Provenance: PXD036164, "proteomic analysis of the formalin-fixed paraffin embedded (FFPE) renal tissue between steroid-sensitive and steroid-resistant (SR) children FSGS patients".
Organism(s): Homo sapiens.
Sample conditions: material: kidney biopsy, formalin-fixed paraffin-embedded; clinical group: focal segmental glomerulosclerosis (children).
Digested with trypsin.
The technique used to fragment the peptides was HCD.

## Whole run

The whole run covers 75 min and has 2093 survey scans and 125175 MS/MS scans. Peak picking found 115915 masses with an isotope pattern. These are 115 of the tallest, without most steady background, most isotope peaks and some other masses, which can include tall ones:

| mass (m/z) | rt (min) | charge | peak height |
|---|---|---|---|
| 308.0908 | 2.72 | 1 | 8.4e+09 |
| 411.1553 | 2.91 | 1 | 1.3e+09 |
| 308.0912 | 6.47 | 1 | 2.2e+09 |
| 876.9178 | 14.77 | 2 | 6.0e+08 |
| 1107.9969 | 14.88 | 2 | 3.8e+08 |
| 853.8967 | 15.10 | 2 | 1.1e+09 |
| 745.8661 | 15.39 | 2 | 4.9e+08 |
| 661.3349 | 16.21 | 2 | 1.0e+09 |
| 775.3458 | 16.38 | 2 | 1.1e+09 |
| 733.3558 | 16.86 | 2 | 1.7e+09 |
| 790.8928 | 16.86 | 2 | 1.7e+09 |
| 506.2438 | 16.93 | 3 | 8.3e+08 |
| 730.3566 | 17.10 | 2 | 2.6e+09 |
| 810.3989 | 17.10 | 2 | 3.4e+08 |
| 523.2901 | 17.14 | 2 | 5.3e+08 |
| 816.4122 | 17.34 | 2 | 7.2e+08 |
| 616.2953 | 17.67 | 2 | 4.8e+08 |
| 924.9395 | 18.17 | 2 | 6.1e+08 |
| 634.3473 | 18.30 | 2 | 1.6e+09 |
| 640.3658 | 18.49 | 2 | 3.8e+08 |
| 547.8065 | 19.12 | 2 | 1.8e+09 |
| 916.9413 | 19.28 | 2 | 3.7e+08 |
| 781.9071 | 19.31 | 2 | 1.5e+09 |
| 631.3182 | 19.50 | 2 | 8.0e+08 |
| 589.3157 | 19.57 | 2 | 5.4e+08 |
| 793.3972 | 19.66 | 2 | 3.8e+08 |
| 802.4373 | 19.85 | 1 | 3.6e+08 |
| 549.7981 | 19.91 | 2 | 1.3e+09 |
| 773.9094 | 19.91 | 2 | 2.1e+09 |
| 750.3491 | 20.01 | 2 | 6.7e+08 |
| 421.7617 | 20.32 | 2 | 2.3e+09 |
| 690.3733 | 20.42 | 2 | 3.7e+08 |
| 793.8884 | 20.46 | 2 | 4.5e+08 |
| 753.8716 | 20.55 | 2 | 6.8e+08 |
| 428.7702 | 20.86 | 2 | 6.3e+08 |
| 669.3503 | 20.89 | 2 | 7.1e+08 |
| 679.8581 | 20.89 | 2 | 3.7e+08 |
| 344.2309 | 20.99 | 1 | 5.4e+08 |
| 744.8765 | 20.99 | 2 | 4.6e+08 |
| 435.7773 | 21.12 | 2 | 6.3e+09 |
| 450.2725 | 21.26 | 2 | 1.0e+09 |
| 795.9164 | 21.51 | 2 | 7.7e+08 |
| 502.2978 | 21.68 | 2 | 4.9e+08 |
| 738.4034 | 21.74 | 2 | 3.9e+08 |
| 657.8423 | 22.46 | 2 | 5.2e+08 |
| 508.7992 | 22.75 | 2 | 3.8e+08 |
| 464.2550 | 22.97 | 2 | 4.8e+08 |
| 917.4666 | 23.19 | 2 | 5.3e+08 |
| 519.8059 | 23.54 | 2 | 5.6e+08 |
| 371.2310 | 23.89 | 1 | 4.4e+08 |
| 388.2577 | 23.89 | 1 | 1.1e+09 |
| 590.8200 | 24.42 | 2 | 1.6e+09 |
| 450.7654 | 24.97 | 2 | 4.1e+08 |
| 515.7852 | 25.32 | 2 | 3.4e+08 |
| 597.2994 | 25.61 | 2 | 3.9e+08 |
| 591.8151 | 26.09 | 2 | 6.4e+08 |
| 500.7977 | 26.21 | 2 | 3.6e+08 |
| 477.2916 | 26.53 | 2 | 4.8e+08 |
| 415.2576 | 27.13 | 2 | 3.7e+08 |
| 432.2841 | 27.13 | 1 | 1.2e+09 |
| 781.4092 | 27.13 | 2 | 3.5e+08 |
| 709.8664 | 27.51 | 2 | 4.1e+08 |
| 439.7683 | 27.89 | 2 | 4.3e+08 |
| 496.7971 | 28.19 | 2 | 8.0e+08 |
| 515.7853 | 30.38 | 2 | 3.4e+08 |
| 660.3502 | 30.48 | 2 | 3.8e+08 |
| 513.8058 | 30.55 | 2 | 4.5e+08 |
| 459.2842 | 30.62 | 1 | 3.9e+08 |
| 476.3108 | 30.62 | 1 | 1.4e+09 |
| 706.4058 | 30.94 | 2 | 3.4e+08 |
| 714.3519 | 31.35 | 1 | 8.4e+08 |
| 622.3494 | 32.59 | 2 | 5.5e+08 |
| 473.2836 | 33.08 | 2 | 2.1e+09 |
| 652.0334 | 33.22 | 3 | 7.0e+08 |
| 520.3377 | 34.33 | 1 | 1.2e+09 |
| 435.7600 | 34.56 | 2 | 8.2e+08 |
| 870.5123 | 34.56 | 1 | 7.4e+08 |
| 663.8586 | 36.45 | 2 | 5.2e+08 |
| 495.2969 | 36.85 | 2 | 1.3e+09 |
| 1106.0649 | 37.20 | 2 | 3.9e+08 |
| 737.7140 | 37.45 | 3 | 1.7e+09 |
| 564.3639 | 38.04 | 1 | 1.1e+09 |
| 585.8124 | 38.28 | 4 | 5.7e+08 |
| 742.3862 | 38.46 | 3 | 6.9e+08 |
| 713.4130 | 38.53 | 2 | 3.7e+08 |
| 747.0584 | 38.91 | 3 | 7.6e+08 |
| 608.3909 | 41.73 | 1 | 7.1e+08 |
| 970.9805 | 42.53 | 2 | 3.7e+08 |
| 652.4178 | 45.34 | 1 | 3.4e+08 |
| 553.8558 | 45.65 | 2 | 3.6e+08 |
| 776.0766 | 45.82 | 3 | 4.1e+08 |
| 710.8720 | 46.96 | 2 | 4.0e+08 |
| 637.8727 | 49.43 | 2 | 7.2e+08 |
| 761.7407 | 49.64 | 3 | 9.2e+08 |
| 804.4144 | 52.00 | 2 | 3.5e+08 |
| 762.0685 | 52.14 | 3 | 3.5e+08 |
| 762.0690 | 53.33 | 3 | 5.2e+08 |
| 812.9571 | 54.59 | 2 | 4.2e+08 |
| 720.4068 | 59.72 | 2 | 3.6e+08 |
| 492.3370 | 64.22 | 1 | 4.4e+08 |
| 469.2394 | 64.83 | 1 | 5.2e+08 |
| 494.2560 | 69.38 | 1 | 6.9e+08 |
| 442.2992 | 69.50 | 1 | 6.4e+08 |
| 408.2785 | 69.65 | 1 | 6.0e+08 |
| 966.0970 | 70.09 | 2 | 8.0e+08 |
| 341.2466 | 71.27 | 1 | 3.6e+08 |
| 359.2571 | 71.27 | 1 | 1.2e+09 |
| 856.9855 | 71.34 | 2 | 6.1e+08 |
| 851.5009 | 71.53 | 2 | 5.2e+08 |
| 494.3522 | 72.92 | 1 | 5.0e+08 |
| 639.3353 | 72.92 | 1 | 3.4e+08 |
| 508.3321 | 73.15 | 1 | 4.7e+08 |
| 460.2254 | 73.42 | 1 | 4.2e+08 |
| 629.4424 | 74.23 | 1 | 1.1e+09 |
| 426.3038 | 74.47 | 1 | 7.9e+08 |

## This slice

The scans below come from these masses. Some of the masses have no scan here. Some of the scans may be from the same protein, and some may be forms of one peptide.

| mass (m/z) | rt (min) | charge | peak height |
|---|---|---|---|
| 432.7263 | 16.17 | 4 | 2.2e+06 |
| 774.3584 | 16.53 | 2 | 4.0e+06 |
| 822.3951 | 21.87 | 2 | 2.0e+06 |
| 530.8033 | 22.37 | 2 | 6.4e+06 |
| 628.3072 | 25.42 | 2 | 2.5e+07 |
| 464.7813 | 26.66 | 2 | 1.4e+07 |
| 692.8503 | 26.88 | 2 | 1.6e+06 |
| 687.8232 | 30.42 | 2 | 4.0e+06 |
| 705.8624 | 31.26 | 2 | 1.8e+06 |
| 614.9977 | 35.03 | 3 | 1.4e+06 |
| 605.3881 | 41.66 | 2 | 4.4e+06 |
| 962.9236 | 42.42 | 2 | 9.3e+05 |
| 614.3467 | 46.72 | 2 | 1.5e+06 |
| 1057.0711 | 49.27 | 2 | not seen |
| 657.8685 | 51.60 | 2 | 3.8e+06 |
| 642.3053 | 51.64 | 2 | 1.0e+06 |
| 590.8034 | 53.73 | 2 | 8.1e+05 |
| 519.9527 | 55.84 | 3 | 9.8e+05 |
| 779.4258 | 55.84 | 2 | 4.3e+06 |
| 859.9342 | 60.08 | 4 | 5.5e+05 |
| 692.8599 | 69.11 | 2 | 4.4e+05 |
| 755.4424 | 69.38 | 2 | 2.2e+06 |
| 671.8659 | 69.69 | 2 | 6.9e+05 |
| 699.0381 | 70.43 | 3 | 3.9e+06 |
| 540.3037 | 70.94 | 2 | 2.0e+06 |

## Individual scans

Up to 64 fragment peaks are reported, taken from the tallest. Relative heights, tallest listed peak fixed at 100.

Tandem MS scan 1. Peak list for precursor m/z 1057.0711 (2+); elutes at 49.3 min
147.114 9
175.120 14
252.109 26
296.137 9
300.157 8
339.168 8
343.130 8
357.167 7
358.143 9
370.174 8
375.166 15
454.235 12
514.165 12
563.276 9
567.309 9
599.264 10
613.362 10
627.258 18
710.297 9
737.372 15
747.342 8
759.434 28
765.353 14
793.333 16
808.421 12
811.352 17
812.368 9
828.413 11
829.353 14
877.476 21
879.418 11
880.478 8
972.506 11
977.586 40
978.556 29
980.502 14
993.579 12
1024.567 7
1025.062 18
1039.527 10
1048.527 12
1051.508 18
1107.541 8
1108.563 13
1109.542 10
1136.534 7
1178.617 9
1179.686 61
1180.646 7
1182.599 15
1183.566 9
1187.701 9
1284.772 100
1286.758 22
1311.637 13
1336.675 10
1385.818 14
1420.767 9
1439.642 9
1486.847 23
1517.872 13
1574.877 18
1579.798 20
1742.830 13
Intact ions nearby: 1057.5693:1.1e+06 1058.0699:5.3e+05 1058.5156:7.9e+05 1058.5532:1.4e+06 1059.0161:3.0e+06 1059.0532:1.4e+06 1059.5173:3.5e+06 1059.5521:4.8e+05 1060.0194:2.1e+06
Peak labels:
- 175.120: y_1 +R
- 613.362: y_5
- 977.586: y_9
- 1187.701: y_11 +PL
- 1284.772: y_12 +P
- 1385.818: y_13 +T
- 1486.847: y_14 +T
- 252.109: b_2 +NH
- 514.165: b_4 +M(ox)D
- 627.258: b_5 +I
- 829.353: b_7 +TT
- 1136.534: b_10 +PPL
- 710.297: b_6-H2O
- 765.353: b_7-CH4SO
- 811.352: b_7-H2O
- 1579.798: b_15-H2O
- 599.264: a_5
- 1025.062: prec-CH4SO^2
- 1048.527: prec-NH3^2
- 300.157: internal-TTP
First choice: NHM(ox)DITTPPLPPVAPEVLR, 0.99

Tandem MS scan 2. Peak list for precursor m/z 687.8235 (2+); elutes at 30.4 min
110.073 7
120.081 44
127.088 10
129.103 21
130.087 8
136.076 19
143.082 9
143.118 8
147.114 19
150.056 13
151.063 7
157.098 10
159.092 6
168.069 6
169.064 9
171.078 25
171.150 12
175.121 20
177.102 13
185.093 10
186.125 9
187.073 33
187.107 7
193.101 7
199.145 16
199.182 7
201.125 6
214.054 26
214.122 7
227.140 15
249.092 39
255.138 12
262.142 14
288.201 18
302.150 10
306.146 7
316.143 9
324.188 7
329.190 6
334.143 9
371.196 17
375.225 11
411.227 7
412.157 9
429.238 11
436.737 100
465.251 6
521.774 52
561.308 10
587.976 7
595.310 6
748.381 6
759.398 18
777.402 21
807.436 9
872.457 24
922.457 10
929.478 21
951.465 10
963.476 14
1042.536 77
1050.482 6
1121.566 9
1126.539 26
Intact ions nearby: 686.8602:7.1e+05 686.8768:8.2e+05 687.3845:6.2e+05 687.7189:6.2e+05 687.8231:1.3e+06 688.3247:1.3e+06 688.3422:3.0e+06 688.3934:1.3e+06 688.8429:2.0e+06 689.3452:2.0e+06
Peak labels:
- 147.114: y_1 +K
- 262.142: y_2 +D
- 375.225: y_3 +L
- 777.402: y_7
- 963.476: y_8 +W
- 1126.539: y_9 +Y
- 249.092: b_2 +TM(ox)
- 412.157: b_3 +Y
- 129.103: y_1-H2O
- 130.087: y_1-NH3
- 759.398: y_7-H2O
- 185.093: b_2-CH4SO
- 136.076: immonium Y
- 159.092: immonium W
First choice: TM(ox)YWTDSVLDK, 0.99

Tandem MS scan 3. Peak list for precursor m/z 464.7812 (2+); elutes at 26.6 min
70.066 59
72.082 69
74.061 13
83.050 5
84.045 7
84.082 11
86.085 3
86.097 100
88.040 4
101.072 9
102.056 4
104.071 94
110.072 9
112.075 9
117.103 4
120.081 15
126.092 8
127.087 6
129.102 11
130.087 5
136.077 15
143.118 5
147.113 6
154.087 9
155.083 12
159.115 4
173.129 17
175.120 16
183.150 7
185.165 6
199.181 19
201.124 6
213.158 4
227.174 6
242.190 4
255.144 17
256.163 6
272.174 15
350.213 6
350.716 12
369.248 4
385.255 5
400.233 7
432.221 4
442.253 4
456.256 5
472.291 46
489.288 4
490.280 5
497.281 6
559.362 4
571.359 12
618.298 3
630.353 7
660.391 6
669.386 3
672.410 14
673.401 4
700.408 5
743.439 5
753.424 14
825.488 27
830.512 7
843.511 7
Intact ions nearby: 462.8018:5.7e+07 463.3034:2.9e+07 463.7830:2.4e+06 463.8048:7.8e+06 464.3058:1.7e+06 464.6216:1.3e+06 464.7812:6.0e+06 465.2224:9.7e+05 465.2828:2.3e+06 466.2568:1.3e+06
Peak labels: -
First choice: unknown

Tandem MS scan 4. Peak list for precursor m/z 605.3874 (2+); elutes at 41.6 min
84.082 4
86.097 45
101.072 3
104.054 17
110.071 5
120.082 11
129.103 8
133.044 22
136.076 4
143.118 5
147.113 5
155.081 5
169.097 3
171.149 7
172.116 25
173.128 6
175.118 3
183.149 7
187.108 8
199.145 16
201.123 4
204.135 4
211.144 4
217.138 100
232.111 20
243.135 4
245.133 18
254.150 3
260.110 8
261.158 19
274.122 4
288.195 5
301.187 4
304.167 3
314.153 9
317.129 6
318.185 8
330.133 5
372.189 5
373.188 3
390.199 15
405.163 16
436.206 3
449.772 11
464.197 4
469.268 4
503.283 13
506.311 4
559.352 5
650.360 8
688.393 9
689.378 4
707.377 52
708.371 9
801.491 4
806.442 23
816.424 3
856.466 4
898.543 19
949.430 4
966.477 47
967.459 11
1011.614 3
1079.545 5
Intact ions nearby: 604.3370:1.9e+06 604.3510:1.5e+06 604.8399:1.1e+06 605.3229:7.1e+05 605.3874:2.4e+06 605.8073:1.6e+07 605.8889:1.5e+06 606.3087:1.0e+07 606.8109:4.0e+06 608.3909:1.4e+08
Peak labels:
- 175.118: y_1 +R
- 304.167: y_2 +E
- 898.543: y_7
- 449.772: y_7^2
- 1011.614: y_8 +L
- 506.311: y_8^2
- 199.145: b_2 +VV
- 171.149: a_2
- 84.082: immonium K-NH3
- 86.097: immonium L/I
First choice: VVLRPRGKER, 0.90

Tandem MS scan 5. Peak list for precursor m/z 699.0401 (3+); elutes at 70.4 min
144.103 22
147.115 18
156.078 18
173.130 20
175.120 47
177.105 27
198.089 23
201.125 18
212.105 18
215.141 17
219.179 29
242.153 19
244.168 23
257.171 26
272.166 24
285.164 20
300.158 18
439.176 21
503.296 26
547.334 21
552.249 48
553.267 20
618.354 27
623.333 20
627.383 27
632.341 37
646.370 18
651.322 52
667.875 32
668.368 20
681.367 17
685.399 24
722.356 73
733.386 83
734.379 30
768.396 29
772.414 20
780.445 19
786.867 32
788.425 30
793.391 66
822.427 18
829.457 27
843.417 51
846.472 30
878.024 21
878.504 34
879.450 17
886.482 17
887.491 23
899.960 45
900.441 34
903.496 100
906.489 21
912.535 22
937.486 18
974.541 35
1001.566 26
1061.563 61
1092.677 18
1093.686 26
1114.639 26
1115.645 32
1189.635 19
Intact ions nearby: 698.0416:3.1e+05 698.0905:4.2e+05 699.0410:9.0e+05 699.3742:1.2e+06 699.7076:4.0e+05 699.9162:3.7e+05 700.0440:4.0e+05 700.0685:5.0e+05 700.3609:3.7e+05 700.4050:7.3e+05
Peak labels:
- 175.120: y_1 +R
- 503.296: y_4 +TLN
- 632.341: y_5 +E
- 733.386: y_6 +T
- 846.472: y_7 +L
- 903.496: y_8 +G
- 974.541: y_9 +A
- 1061.563: y_10 +S
- 1189.635: y_11 +Q
- 552.249: b_4
- 651.322: b_5 +V
- 722.356: b_6 +A
- 793.391: b_7 +A
- 906.489: b_8 +I
- 829.457: y_7-NH3
- 937.486: y_18-NH3^2
- 177.105: a_1
- 215.141: internal-LT
- 242.153: internal-IQ
First choice: (cam)-FSM(ox)LVAAIQSAGLTETLNR, 0.75

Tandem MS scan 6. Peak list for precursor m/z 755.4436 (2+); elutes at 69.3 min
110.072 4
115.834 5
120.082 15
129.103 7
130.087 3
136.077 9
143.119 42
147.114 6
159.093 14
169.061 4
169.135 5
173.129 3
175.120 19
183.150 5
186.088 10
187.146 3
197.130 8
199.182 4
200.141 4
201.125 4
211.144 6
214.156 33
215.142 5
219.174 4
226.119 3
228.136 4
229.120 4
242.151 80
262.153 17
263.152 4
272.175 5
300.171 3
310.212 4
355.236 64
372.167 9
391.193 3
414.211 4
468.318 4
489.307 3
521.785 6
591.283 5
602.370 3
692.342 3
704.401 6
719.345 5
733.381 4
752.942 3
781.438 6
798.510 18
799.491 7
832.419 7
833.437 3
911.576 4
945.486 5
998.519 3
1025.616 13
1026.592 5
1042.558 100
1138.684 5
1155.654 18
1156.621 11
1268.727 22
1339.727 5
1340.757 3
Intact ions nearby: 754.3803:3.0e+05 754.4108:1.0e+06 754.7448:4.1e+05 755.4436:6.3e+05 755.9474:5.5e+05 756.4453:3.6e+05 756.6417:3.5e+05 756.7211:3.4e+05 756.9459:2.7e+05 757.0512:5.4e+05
Peak labels:
- 175.120: y_1 +R
- 391.193: y_3 +TD
- 591.283: y_5 +AE
- 719.345: y_6 +Q
- 832.419: y_7 +L
- 945.486: y_8 +L
- 1042.558: y_9 +P
- 521.785: y_9^2
- 1155.654: y_10 +L
- 1268.727: y_11 +L
- 242.151: b_2 +(cam)-IA
- 355.236: b_3 +L
- 468.318: b_4 +L
- 143.119: a_1
- 214.156: a_2
- 183.150: internal-LP-CO
- 211.144: internal-LP
First choice: (cam)-IALLPLLQAETDR, 0.70

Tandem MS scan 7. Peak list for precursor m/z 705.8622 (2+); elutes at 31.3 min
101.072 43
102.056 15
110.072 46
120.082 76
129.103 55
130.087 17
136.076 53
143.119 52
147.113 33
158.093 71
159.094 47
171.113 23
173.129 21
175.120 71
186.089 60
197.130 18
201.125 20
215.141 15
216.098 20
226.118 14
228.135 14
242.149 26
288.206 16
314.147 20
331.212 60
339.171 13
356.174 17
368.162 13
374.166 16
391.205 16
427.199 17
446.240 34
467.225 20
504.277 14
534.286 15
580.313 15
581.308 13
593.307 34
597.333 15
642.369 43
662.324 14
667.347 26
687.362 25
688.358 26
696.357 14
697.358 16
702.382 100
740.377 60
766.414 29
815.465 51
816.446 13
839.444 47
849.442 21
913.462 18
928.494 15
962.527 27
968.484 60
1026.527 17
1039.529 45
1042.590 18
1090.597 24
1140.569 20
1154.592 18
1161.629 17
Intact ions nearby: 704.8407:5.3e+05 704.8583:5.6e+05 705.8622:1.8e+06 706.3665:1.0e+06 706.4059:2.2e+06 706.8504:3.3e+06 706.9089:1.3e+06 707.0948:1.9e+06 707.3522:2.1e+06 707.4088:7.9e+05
Peak labels:
- 175.120: y_1 +R
- 504.277: y_4 +DIT
- 667.347: y_5 +Y
- 766.414: y_6 +V
- 913.462: y_7 +M(ox)
- 1026.527: y_8 +L
- 1154.592: y_10 +GA
- 186.089: b_2 +(cam)-GA
- 314.147: b_4 +AG
- 1090.597: y_10-CH4SO
- 1161.629: y_11-CH4SO
- 581.308: b_7-CH4SO
- 158.093: a_2
- 242.149: internal-GAL
- 136.076: immonium Y
First choice: (cam)-GAAGALM(ox)VYDITR, 0.65

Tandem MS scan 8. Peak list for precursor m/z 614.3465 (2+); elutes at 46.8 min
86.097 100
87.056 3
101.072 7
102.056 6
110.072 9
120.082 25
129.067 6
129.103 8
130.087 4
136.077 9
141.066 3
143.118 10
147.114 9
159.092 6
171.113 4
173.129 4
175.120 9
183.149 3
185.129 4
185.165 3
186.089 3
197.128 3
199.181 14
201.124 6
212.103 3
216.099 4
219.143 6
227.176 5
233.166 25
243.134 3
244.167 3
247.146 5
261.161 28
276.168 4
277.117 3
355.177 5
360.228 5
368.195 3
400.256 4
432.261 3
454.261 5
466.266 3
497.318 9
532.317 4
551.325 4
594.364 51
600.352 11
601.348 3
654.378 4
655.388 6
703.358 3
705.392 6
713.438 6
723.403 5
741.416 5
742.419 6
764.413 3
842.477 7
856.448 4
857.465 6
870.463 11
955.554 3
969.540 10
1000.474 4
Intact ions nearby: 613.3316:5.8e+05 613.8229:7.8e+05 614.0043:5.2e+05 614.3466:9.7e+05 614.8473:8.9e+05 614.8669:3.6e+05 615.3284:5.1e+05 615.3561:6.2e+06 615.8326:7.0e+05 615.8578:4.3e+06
Peak labels:
- 147.114: y_1 +K
- 432.261: y_3 +WV
- 600.352: y_5 +PA
- 713.438: y_6 +L
- 842.477: y_7 +E
- 955.554: y_8 +L
- 129.067: b_2 +GA
- 186.089: b_3 +G
- 129.103: y_1-H2O
- 130.087: y_1-NH3
- 368.195: b_5-H2O
- 101.072: a_2
- 216.099: internal-AGS
- 355.177: internal-PAW
- 86.097: immonium L/I
- 102.056: immonium E
- 159.092: immonium W
First choice: GAGSLELPAWVK, 0.99

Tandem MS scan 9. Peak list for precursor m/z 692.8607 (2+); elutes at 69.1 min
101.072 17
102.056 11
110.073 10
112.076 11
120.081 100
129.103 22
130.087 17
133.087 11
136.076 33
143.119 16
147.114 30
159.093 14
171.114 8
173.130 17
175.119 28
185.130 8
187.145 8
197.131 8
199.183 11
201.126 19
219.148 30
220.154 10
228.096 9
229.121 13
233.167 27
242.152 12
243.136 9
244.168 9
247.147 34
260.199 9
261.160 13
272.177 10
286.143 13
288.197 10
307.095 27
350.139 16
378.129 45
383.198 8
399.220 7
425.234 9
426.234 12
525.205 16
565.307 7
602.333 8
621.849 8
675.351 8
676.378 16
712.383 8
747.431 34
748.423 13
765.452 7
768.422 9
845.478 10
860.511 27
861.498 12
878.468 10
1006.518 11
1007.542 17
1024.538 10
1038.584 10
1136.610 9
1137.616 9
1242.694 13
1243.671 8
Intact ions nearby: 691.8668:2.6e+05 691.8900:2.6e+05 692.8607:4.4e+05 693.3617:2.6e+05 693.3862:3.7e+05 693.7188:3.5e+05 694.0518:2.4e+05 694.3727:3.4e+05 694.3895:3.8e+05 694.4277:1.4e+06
Peak labels:
- 147.114: y_1 +K
- 260.199: y_2 +I
- 676.378: y_6
- 747.431: y_7 +A
- 860.511: y_8 +L
- 307.095: b_2 +(fo)-YD
- 378.129: b_3 +A
- 525.205: b_4 +F
- 129.103: y_1-H2O
- 130.087: y_1-NH3
- 350.139: a_3
- 102.056: immonium E
- 120.081: immonium F
- 136.076: immonium Y
First choice: (fo)-YDAFLASESLIK, 0.90

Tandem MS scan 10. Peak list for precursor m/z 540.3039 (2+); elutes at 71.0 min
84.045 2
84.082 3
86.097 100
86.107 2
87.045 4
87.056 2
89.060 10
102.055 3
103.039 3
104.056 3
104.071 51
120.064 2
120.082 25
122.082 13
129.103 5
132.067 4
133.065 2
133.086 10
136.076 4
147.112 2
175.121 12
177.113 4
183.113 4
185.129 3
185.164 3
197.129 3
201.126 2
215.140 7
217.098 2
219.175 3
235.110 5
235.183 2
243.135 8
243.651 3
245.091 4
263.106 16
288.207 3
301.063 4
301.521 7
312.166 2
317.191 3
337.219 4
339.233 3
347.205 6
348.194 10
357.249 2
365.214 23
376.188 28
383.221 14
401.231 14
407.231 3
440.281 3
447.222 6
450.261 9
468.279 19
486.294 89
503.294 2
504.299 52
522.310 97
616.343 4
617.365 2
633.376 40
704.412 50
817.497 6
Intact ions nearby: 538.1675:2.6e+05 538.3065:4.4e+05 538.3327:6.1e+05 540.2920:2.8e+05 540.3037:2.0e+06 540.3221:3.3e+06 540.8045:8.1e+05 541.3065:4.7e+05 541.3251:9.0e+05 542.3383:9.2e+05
Peak labels:
- 175.121: y_1 +R
- 288.207: y_2 +L
- 486.294: y_4 +PT
- 243.651: y_4^2
- 633.376: y_5 +F
- 317.191: y_5^2
- 704.412: y_6 +A
- 817.497: y_7 +L
- 263.106: b_2 +(fo)-SF
- 376.188: b_3 +L
- 447.222: b_4 +A
- 616.343: y_5-NH3
- 245.091: b_2-H2O
- 235.110: a_2
- 348.194: a_3
- 185.129: internal-LA
- 197.129: internal-TL-H2O
- 215.140: internal-TL
- 86.097: immonium L/I
- 120.082: immonium F
First choice: (fo)-SFLAFPTLR, 0.90

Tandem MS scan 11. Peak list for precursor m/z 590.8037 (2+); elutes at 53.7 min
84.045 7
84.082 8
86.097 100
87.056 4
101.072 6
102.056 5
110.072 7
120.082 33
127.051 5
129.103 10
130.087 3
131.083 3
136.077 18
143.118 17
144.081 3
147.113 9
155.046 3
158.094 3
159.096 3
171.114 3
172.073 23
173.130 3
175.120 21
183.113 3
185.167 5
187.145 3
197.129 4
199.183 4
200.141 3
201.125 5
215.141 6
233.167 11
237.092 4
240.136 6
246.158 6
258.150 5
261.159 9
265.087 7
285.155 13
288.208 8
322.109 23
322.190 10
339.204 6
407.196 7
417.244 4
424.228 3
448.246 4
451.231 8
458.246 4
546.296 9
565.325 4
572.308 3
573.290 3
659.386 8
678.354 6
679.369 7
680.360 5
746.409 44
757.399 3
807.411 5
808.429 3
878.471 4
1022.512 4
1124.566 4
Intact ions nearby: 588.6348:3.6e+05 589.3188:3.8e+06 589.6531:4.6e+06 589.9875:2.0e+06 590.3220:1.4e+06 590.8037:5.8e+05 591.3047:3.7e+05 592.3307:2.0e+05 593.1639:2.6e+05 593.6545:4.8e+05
Peak labels:
- 175.120: y_1 +R
- 288.208: y_2 +L
- 417.244: y_3 +E
- 546.296: y_4 +E
- 746.409: y_6 +SL
- 265.087: b_2 +C(triox)L
- 322.109: b_3 +G
- 158.094: y_1-NH3
- 237.092: a_2
- 84.045: immonium E-H2O
- 86.097: immonium L/I
- 102.056: immonium E
First choice: C(triox)LGISLEELR, 0.85

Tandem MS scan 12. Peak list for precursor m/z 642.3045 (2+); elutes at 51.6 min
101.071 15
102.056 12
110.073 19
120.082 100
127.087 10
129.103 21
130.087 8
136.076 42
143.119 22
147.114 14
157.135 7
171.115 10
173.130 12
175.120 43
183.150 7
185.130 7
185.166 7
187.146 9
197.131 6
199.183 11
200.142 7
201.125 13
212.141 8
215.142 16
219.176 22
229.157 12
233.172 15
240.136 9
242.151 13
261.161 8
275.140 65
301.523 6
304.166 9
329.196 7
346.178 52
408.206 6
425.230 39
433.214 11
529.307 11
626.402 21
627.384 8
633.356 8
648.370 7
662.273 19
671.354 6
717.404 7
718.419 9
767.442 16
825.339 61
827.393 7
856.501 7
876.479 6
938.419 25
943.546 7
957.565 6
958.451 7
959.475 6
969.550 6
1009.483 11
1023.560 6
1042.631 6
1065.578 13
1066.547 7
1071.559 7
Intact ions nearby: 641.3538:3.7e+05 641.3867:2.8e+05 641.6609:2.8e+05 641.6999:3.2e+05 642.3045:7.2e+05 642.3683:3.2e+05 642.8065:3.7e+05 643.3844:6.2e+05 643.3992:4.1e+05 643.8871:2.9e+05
Peak labels:
- 175.120: y_1 +R
- 304.166: y_2 +E
- 662.273: y_5 +NDE
- 825.339: y_6 +Y
- 938.419: y_7 +L
- 275.140: b_2 +(fo)-VF
- 346.178: b_3 +A
- 157.135: internal-AL-CO
- 185.130: internal-AL
- 102.056: immonium E
- 120.082: immonium F
- 136.076: immonium Y
First choice: (fo)-VFALYNDEER, 0.85

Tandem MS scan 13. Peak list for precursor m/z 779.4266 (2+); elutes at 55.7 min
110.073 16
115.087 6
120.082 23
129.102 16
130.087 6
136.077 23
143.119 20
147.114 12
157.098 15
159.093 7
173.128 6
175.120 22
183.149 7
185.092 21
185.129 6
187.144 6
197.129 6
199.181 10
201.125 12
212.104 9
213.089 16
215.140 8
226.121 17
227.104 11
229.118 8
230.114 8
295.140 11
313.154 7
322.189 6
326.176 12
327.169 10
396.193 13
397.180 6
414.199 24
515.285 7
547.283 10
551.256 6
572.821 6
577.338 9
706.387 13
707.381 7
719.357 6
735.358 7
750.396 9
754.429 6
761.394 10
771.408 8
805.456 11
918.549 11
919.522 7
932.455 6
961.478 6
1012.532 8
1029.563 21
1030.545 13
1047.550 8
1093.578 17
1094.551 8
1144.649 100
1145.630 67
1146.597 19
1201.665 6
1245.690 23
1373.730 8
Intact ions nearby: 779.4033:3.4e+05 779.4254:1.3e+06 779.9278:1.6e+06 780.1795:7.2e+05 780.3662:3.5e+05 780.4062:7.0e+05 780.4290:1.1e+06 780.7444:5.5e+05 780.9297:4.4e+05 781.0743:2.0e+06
Peak labels:
- 175.120: y_1 +R
- 322.189: y_2 +F
- 577.338: y_5 +ALA
- 706.387: y_6 +E
- 805.456: y_7 +V
- 918.549: y_8 +L
- 1144.649: y_10 +PE
- 572.821: y_10^2
- 1245.690: y_11 +T
- 1373.730: y_12 +Q
- 185.092: b_2 +SP
- 313.154: b_3 +Q
- 414.199: b_4 +T
- 1029.563: y_9-H2O
- 1030.545: y_9-NH3
- 515.285: y_9-H2O^2
- 295.140: b_3-H2O
- 396.193: b_4-H2O
- 735.358: b_7-H2O
- 157.098: a_2
- 185.129: internal-AL
- 201.125: internal-VE-CO
- 212.104: internal-QT-H2O
- 226.121: internal-PQ
- 227.104: internal-PE
- 229.118: internal-VE
- 230.114: internal-QT
- 327.169: internal-PQT
- 120.082: immonium F
First choice: SPQTPELVEALAFR, 0.99

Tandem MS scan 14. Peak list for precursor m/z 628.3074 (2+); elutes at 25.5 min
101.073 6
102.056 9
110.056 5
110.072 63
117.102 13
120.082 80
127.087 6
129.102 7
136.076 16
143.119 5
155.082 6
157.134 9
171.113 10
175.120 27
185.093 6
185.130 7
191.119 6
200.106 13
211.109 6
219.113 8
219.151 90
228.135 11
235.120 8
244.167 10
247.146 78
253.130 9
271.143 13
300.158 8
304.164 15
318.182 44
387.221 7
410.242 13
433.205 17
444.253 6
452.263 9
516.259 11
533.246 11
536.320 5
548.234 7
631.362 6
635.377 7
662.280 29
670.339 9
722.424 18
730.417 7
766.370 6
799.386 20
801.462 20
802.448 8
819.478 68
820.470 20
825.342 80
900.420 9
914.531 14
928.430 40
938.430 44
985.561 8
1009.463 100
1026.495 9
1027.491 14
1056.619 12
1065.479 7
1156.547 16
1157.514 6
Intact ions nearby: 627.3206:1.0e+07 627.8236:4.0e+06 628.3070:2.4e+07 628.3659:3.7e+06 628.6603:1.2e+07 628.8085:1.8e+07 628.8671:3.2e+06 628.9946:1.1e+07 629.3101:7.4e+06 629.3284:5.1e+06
Relative to scan 12, this peptide measures about 27.99 Da lighter. Recurring here: scan 12's y_1, y_2, y_5, y_6 and y_7. Moved by the same mass: that scan's b_2 to 247.146, b_3 to 318.182.
Peak labels:
- 175.120: y_1 +R
- 304.164: y_2 +E
- 433.205: y_3 +E
- 548.234: y_4 +D
- 662.280: y_5 +N
- 825.342: y_6 +Y
- 938.430: y_7 +L
- 1009.463: y_8 +A
- 1156.547: y_9 +F
- 247.146: b_2 +VF
- 318.182: b_3 +A
- 219.151: a_2
- 157.134: internal-AL-CO
- 185.130: internal-AL
- 191.119: internal-FA-CO
- 219.113: internal-FA
- 102.056: immonium E
- 120.082: immonium F
- 136.076: immonium Y
First choice: VFALYNDEER, 0.99

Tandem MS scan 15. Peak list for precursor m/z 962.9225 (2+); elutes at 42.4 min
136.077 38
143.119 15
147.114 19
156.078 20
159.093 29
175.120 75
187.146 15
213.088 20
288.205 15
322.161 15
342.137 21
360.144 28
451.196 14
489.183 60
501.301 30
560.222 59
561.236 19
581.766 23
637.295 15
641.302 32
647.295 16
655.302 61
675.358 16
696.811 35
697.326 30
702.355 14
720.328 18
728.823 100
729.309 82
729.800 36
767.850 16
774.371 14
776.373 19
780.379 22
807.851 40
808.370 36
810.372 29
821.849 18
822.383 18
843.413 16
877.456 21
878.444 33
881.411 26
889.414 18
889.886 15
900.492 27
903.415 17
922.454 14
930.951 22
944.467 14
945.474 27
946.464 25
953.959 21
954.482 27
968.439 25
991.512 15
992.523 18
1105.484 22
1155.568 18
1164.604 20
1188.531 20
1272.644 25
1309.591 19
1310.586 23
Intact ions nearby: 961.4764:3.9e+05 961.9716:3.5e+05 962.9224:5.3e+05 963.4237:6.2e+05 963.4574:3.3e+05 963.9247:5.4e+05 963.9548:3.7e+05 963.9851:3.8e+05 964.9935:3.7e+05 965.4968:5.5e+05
Peak labels:
- 360.144: b_3 +(fo)-TTE
- 489.183: b_4 +E
- 560.222: b_5 +A
- 810.372: b_7 +LH
- 881.411: b_8 +A
- 968.439: b_9 +S
- 1105.484: b_10 +H
- 581.766: b_11^2 +G
- 1309.591: b_12 +F
- 655.302: b_12^2
- 728.823: b_13^2 +M(ox)
- 821.849: b_14^2 +W
- 451.196: y_3-H2O
- 1188.531: y_10-CH4SO
- 213.088: b_2-H2O
- 342.137: b_3-H2O
- 136.077: immonium Y
- 159.093: immonium W
- 1310.586: b_12 13C
First choice: (fo)-TTEEALHASHGFM(ox)WYT, 0.90

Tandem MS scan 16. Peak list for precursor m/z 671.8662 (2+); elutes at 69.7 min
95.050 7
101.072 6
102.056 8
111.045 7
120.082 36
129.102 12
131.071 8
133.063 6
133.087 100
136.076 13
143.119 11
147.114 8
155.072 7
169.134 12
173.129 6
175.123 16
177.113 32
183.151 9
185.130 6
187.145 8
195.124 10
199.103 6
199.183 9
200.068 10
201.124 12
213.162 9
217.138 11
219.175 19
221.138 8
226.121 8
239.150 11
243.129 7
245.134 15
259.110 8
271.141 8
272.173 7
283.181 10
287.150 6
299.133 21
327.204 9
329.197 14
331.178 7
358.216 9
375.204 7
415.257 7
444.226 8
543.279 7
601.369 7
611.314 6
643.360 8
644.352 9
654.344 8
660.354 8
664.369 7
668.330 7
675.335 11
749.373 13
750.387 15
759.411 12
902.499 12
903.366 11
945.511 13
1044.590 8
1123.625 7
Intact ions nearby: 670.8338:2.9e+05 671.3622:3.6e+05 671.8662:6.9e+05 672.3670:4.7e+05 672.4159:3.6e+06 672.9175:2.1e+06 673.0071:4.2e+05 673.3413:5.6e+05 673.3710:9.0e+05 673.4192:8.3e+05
Peak labels:
- 660.354: y_5
- 759.411: y_6 +V
- 945.511: y_8 +SV
- 1044.590: y_9 +V
- 200.068: b_3 +(fo)-GGG
- 299.133: b_4 +V
- 271.141: a_4
- 102.056: immonium E
First choice: (fo)-GGGVVSVVWEGLR, 0.35

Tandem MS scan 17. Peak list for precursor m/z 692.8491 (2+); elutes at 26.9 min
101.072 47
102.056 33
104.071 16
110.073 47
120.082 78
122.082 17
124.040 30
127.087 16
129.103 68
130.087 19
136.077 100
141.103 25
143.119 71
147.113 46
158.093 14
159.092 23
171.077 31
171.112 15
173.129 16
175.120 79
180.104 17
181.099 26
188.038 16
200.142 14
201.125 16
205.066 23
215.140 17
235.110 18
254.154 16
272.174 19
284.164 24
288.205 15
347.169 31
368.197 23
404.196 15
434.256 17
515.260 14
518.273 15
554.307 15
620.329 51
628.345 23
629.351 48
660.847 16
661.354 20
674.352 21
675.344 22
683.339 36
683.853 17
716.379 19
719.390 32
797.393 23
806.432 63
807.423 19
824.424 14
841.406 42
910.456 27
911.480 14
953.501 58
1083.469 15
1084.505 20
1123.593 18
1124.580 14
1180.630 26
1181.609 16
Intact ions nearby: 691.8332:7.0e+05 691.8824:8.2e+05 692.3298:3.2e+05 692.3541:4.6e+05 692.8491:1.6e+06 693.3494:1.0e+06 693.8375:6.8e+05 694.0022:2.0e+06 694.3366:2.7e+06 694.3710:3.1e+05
Peak labels:
- 147.113: y_1 +K
- 620.329: y_6
- 806.432: y_8 +SV
- 953.501: y_9 +F
- 1180.630: y_12 +GGL
- 205.066: b_2 +GM(ox)
- 129.103: y_1-H2O
- 130.087: y_1-NH3
- 200.142: y_2-H2O
- 201.125: y_2-NH3
- 368.197: b_5-CH4SO
- 660.847: prec-CH4SO^2
- 120.082: immonium F
- 661.354: prec-CH4SO^2 13C
First choice: GM(ox)GGLFSVGE(me)TTAK, 0.60

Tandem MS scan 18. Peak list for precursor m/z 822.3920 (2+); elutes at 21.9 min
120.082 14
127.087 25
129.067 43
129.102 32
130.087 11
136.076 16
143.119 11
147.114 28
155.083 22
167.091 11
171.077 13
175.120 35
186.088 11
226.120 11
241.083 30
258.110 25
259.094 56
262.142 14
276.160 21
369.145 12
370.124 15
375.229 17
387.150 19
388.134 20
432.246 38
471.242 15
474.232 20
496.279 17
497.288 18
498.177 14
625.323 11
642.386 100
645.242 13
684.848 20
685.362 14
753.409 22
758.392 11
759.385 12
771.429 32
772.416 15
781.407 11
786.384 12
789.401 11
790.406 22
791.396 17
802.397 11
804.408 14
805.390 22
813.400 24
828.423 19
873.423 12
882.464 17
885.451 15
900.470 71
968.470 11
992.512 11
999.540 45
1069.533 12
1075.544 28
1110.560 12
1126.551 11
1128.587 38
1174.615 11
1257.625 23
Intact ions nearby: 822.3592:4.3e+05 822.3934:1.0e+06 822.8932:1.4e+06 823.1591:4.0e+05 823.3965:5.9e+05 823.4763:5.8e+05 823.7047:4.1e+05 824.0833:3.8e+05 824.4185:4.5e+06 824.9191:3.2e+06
Peak labels:
- 147.114: y_1 +K
- 276.160: y_2 +E
- 375.229: y_3 +V
- 432.246: y_4 +G
- 642.386: y_6 +PL
- 771.429: y_7 +E
- 900.470: y_8 +E
- 999.540: y_9 +V
- 1128.587: y_10 +E
- 1257.625: y_11 +E
- 129.067: b_2 +GA
- 258.110: b_3 +E
- 387.150: b_4 +E
- 645.242: b_6 +EE
- 129.102: y_1-H2O
- 130.087: y_1-NH3
- 753.409: y_7-H2O
- 882.464: y_8-H2O
- 1110.560: y_10-H2O
- 369.145: b_4-H2O
- 498.177: b_5-H2O
- 813.400: prec-H2O^2
- 241.083: internal-EE-H2O
- 259.094: internal-EE
- 370.124: internal-EEE-H2O
- 388.134: internal-EEE
- 496.279: internal-PLGVE
First choice: GAEEEEVEEPLGVEK, 0.99

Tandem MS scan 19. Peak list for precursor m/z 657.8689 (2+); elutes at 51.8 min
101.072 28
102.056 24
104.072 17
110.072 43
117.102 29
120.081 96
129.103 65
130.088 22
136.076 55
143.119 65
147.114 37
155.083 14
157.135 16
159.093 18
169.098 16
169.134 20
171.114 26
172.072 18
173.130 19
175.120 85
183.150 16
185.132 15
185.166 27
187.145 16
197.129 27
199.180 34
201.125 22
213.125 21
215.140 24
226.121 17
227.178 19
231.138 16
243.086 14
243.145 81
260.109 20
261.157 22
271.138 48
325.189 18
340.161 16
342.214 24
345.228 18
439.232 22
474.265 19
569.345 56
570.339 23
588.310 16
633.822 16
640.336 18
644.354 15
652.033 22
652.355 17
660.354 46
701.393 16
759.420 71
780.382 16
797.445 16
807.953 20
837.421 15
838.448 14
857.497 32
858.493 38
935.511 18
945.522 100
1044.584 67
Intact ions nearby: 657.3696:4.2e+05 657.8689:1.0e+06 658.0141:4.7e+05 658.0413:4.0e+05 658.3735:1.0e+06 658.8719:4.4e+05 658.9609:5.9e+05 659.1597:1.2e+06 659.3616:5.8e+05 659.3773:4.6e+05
Peak labels:
- 175.120: y_1 +R
- 345.228: y_3 +GL
- 474.265: y_4 +E
- 660.354: y_5 +W
- 759.420: y_6 +V
- 858.493: y_7 +V
- 945.522: y_8 +S
- 1044.584: y_9 +V
- 172.072: b_3 +GGG
- 271.138: b_4 +V
- 439.232: b_6-H2O
- 243.145: a_4
- 102.056: immonium E
- 159.093: immonium W
First choice: GGGVVSVVWEGLR, 0.99

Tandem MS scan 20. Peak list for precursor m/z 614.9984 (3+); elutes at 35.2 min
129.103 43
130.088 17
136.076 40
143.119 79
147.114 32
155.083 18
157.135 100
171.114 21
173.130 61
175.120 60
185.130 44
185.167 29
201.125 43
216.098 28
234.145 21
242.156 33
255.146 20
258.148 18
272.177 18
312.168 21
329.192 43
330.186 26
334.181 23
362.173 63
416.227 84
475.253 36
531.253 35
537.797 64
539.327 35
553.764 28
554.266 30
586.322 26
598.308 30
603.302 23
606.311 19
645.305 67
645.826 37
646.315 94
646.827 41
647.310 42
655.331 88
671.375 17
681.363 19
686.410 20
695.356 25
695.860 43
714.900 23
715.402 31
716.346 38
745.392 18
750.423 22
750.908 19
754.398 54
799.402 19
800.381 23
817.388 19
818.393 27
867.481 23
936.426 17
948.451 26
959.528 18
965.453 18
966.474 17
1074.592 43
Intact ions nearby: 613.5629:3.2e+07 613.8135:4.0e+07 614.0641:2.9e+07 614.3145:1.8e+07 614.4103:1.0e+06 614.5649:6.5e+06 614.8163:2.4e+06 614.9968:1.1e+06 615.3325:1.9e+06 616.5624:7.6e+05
Peak labels:
- 175.120: y_1 +R
- 329.192: y_3 +PG
- 539.327: y_5 +PL
- 686.410: y_6 +F
- 1074.592: y_10
- 537.797: y_10^2
- 671.375: y_13^2 +GPL
- 714.900: y_14^2 +S
- 750.423: y_15^2 +A
- 216.098: b_3 +GAS
- 312.168: y_3-NH3
- 715.402: y_14^2 13C
First choice: GASQASGPLPGPHFPLPGR, 0.99

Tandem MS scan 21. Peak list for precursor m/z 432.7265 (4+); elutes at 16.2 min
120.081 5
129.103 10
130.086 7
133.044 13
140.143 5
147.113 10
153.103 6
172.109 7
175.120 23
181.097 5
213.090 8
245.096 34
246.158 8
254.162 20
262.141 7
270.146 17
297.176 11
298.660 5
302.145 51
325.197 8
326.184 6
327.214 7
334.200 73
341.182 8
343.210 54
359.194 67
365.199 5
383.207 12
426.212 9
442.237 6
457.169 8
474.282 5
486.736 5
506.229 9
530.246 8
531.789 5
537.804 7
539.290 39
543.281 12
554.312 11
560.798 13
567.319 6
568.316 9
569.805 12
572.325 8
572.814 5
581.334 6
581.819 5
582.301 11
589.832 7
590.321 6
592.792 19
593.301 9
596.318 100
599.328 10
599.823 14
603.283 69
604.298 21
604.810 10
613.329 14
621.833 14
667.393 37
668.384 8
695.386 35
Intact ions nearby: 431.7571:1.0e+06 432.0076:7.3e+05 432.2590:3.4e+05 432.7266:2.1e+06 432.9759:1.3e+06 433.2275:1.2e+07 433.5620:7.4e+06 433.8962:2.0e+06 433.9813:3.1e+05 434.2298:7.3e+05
Peak labels:
- 175.120: y_1 +R
- 246.158: y_2 +A
- 343.210: y_3 +P
- 172.109: y_3^2
- 486.736: y_8^2
- 543.281: y_9^2 +L
- 599.823: y_10^2 +L
- 254.162: b_2 +RP
- 383.207: b_3 +E
- 530.246: b_4 +M(ox)
- 569.805: b_9^2
- 613.329: b_10^2 +S
- 325.197: y_3-H2O
- 326.184: y_3-NH3
- 365.199: b_3-H2O
- 560.798: b_9-H2O^2
- 604.810: b_10-NH3^2
- 133.044: immonium C(cam)
First choice: RPEM(ox)LLRPESC(cam)PAR, 0.99

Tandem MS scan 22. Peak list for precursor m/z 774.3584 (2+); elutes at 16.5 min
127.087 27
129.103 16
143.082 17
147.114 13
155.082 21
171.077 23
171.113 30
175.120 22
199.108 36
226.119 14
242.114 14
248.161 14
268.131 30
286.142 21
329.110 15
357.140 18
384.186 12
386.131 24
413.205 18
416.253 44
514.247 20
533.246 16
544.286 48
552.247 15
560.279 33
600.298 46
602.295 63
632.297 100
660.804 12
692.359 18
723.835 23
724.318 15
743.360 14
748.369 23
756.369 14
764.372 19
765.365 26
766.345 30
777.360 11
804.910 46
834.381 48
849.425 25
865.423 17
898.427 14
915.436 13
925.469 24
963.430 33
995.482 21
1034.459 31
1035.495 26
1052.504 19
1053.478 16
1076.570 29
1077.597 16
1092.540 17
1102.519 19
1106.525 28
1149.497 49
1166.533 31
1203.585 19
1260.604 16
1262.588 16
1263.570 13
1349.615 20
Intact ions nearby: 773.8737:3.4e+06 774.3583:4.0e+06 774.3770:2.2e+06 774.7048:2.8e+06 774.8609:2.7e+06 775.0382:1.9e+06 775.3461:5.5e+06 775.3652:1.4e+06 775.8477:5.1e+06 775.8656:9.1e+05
Peak labels:
- 147.114: y_1 +K
- 248.161: y_2 +T
- 416.253: y_4 +PA
- 777.360: y_7 +SNC(cam)
- 834.381: y_8 +G
- 963.430: y_9 +E
- 1034.459: y_10 +A
- 1149.497: y_11 +D
- 1262.588: y_12 +L
- 1349.615: y_13 +S
- 723.835: y_14^2 +P
- 199.108: b_2 +TP
- 286.142: b_3 +S
- 514.247: b_5 +LD
- 129.103: y_1-H2O
- 268.131: b_3-H2O
- 171.113: a_2
- 765.365: prec-H2O^2
- 413.205: internal-PSLD
First choice: TPSLDAEGSNC(cam)PATK, 0.99

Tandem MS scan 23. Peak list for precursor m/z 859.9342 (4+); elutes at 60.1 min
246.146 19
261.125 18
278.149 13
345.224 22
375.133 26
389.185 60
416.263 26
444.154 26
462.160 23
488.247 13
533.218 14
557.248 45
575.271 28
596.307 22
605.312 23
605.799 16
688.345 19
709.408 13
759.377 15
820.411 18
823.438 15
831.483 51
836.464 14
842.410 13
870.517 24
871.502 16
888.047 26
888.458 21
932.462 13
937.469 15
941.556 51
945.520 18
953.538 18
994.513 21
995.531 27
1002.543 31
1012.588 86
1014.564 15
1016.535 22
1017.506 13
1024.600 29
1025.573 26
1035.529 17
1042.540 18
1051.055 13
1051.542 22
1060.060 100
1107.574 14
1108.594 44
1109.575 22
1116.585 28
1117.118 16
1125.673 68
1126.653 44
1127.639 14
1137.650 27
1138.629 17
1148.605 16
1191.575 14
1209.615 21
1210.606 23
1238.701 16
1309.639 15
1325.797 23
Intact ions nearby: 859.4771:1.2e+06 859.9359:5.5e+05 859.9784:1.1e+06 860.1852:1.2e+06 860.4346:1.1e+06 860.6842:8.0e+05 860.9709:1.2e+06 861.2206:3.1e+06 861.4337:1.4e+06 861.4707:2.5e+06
Peak labels: -
First choice: no reliable match

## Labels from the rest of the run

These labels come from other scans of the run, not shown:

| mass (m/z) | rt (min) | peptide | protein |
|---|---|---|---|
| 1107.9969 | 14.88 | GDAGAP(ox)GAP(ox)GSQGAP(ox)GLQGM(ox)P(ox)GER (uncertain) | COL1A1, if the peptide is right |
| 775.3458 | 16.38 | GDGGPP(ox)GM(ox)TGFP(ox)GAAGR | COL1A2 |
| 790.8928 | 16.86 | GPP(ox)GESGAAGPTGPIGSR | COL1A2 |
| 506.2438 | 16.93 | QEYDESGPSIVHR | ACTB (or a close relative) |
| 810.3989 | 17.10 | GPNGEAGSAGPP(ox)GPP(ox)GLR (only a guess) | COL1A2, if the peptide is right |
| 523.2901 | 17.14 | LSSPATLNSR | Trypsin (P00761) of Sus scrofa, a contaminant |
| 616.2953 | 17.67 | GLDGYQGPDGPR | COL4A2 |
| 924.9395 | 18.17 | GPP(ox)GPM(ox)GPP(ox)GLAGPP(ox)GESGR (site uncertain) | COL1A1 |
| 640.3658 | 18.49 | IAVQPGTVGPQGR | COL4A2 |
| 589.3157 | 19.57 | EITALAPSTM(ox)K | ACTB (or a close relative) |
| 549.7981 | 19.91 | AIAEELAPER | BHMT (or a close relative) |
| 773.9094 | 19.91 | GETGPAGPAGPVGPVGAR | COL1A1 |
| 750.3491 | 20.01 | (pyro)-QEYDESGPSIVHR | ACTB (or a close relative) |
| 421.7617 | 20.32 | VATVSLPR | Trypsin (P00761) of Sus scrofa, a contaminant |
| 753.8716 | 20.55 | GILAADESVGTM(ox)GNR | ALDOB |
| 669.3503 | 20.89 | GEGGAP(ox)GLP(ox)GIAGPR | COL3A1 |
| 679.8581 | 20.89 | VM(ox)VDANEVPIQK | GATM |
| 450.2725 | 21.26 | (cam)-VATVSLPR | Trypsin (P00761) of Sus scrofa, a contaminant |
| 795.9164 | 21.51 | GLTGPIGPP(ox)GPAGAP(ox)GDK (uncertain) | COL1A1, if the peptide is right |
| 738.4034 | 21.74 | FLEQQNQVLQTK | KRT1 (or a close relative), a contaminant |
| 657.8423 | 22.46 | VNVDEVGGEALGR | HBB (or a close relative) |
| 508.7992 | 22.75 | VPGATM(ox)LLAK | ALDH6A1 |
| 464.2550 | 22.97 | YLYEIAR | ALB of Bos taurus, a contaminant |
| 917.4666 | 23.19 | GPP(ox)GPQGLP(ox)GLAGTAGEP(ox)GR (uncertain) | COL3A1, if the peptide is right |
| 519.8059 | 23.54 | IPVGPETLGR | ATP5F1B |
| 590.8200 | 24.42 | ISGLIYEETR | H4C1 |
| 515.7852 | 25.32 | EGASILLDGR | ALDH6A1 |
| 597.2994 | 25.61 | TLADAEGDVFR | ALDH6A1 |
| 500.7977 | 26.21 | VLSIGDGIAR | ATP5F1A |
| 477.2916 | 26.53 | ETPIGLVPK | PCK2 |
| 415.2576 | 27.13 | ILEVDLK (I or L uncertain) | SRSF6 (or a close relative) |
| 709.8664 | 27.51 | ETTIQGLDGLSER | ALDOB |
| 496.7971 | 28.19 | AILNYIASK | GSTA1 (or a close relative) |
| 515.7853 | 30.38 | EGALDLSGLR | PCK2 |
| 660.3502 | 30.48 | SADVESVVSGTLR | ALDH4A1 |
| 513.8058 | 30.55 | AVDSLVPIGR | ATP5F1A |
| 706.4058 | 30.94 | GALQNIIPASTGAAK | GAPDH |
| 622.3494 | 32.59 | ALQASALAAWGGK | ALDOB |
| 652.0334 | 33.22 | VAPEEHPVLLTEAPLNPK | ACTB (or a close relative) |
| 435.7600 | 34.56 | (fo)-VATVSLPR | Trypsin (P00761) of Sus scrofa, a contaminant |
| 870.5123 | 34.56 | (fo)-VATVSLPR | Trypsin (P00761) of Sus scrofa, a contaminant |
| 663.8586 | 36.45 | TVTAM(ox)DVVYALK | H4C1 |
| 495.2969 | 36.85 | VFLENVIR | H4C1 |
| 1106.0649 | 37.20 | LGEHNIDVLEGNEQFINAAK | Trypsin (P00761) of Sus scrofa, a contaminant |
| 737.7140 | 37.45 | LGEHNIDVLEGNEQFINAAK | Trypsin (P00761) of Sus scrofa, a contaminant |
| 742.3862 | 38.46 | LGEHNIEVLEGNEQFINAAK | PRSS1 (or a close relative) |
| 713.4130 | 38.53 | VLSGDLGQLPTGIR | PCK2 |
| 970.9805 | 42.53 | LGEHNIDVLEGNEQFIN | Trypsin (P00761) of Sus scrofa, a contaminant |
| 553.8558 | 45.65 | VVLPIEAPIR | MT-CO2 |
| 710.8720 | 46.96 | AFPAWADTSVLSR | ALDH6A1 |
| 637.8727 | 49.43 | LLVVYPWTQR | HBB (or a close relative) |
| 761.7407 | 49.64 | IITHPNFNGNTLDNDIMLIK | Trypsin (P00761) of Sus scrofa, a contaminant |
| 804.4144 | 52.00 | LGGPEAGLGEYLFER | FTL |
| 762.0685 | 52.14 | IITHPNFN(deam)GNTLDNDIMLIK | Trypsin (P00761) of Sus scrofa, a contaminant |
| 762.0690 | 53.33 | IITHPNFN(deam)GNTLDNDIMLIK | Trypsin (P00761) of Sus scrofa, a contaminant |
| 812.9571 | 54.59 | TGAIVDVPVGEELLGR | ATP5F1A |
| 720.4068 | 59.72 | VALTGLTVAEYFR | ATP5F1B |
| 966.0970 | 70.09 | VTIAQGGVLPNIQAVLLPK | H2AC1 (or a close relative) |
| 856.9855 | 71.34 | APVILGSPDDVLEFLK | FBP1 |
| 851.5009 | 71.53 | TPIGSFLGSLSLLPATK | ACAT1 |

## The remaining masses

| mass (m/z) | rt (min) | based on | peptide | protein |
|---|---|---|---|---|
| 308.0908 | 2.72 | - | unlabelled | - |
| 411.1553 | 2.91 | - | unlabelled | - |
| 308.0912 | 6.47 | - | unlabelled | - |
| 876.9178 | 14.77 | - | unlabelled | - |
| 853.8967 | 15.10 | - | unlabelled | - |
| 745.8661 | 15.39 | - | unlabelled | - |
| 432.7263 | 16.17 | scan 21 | RPEM(ox)LLRPESC(cam)PAR | AGRN |
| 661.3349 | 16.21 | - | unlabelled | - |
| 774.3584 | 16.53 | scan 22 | TPSLDAEGSNC(cam)PATK | AGRN |
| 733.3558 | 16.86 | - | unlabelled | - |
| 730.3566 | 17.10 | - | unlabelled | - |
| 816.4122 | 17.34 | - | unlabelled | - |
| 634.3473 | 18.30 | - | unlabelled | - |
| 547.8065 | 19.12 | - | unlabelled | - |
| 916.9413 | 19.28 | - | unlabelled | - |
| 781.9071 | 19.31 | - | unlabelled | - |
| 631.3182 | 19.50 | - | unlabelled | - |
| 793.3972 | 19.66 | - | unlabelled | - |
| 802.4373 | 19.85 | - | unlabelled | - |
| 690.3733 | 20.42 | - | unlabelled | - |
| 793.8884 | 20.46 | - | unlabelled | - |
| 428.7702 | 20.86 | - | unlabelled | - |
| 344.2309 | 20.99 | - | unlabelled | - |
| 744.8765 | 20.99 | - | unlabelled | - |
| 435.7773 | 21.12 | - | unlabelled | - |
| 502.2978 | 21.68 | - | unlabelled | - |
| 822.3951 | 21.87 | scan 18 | GAEEEEVEEPLGVEK | PALM3 |
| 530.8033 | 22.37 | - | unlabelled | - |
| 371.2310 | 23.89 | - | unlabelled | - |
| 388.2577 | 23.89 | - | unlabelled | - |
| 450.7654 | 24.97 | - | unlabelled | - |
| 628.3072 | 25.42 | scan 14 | VFALYNDEER | NID2 |
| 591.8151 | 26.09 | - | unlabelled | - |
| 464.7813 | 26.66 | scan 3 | unlabelled | - |
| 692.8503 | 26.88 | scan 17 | GM(ox)GGLFSVGE(me)TTAK (uncertain) | AFG3L2, if the peptide is right |
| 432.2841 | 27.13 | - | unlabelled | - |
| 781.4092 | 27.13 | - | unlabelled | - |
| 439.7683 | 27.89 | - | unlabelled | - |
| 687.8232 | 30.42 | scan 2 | TM(ox)YWTDSVLDK | NID2 |
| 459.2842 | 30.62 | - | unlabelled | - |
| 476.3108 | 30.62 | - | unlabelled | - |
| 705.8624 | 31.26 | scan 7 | (cam)-GAAGALM(ox)VYDITR (uncertain) | RAB14, if the peptide is right |
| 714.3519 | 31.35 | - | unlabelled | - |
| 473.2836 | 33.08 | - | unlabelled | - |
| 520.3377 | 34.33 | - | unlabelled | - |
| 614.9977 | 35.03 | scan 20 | GASQASGPLPGPHFPLPGR | TRIP6 |
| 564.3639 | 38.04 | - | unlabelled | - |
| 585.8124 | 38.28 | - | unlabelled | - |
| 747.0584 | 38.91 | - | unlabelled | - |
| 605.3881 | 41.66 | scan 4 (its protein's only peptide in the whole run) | VVLRPRGKER | LYSMD4 (rests on one peptide) |
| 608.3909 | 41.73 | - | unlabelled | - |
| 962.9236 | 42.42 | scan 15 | (fo)-TTEEALHASHGFM(ox)WYT | NDUFA13 |
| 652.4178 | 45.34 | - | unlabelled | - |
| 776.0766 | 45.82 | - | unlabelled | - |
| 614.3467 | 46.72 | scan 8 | GAGSLELPAWVK | PALM3 |
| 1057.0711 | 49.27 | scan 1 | NHM(ox)DITTPPLPPVAPEVLR | FAM120A |
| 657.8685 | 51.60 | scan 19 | GGGVVSVVWEGLR | PALM3 |
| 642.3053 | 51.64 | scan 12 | (fo)-VFALYNDEER | NID2 |
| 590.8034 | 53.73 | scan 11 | C(triox)LGISLEELR | GALK2 |
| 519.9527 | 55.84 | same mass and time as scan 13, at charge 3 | SPQTPELVEALAFR | FAM120A |
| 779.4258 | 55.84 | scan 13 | SPQTPELVEALAFR | FAM120A |
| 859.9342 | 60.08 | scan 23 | unlabelled | - |
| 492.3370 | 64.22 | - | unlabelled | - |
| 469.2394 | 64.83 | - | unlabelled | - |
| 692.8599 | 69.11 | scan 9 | (fo)-YDAFLASESLIK | RPL10A |
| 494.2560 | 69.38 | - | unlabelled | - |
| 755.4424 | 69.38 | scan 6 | (cam)-IALLPLLQAETDR (uncertain) | NDUFA13, if the peptide is right |
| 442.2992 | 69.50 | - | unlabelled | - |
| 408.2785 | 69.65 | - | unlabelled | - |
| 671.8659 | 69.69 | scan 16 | (fo)-GGGVVSVVWEGLR (only a guess) | PALM3, if the peptide is right |
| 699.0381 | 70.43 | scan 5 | (cam)-FSM(ox)LVAAIQSAGLTETLNR (uncertain) | TGFBI, if the peptide is right |
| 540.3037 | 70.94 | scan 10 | (fo)-SFLAFPTLR | AGRN |
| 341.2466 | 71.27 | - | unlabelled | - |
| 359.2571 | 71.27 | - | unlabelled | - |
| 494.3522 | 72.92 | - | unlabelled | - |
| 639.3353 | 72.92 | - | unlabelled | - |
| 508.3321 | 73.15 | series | probably an ethoxylated polymer, in a series 44.026 Da apart in neutral mass | - |
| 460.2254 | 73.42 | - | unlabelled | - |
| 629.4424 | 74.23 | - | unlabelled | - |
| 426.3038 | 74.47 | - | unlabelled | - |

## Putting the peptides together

- Scans 1 and 13: 2 peptides of Constitutive coactivator of PPAR-gamma-like protein 1 (FAM120A, Q9NZB2). These scans cover residues 539-557 and 652-665 of its 1118 residues.
- Scans 2, 12 and 14: 2 peptides of Nidogen-2 (NID2, Q14112). These scans cover residues 729-738 and 1199-1209 of its 1375 residues.
- Scans 8, 18 and 19: 3 peptides of Paralemmin-3 (PALM3, A6NDB9). These scans cover residues 214-226, 257-268 and 476-490 of its 673 residues. Scan 16 may belong here too.
- Scans 10, 21 and 22: 3 peptides of Agrin (AGRN, O00468). These scans cover residues 339-352, 1118-1132 and 1381-1389 of its 2068 residues.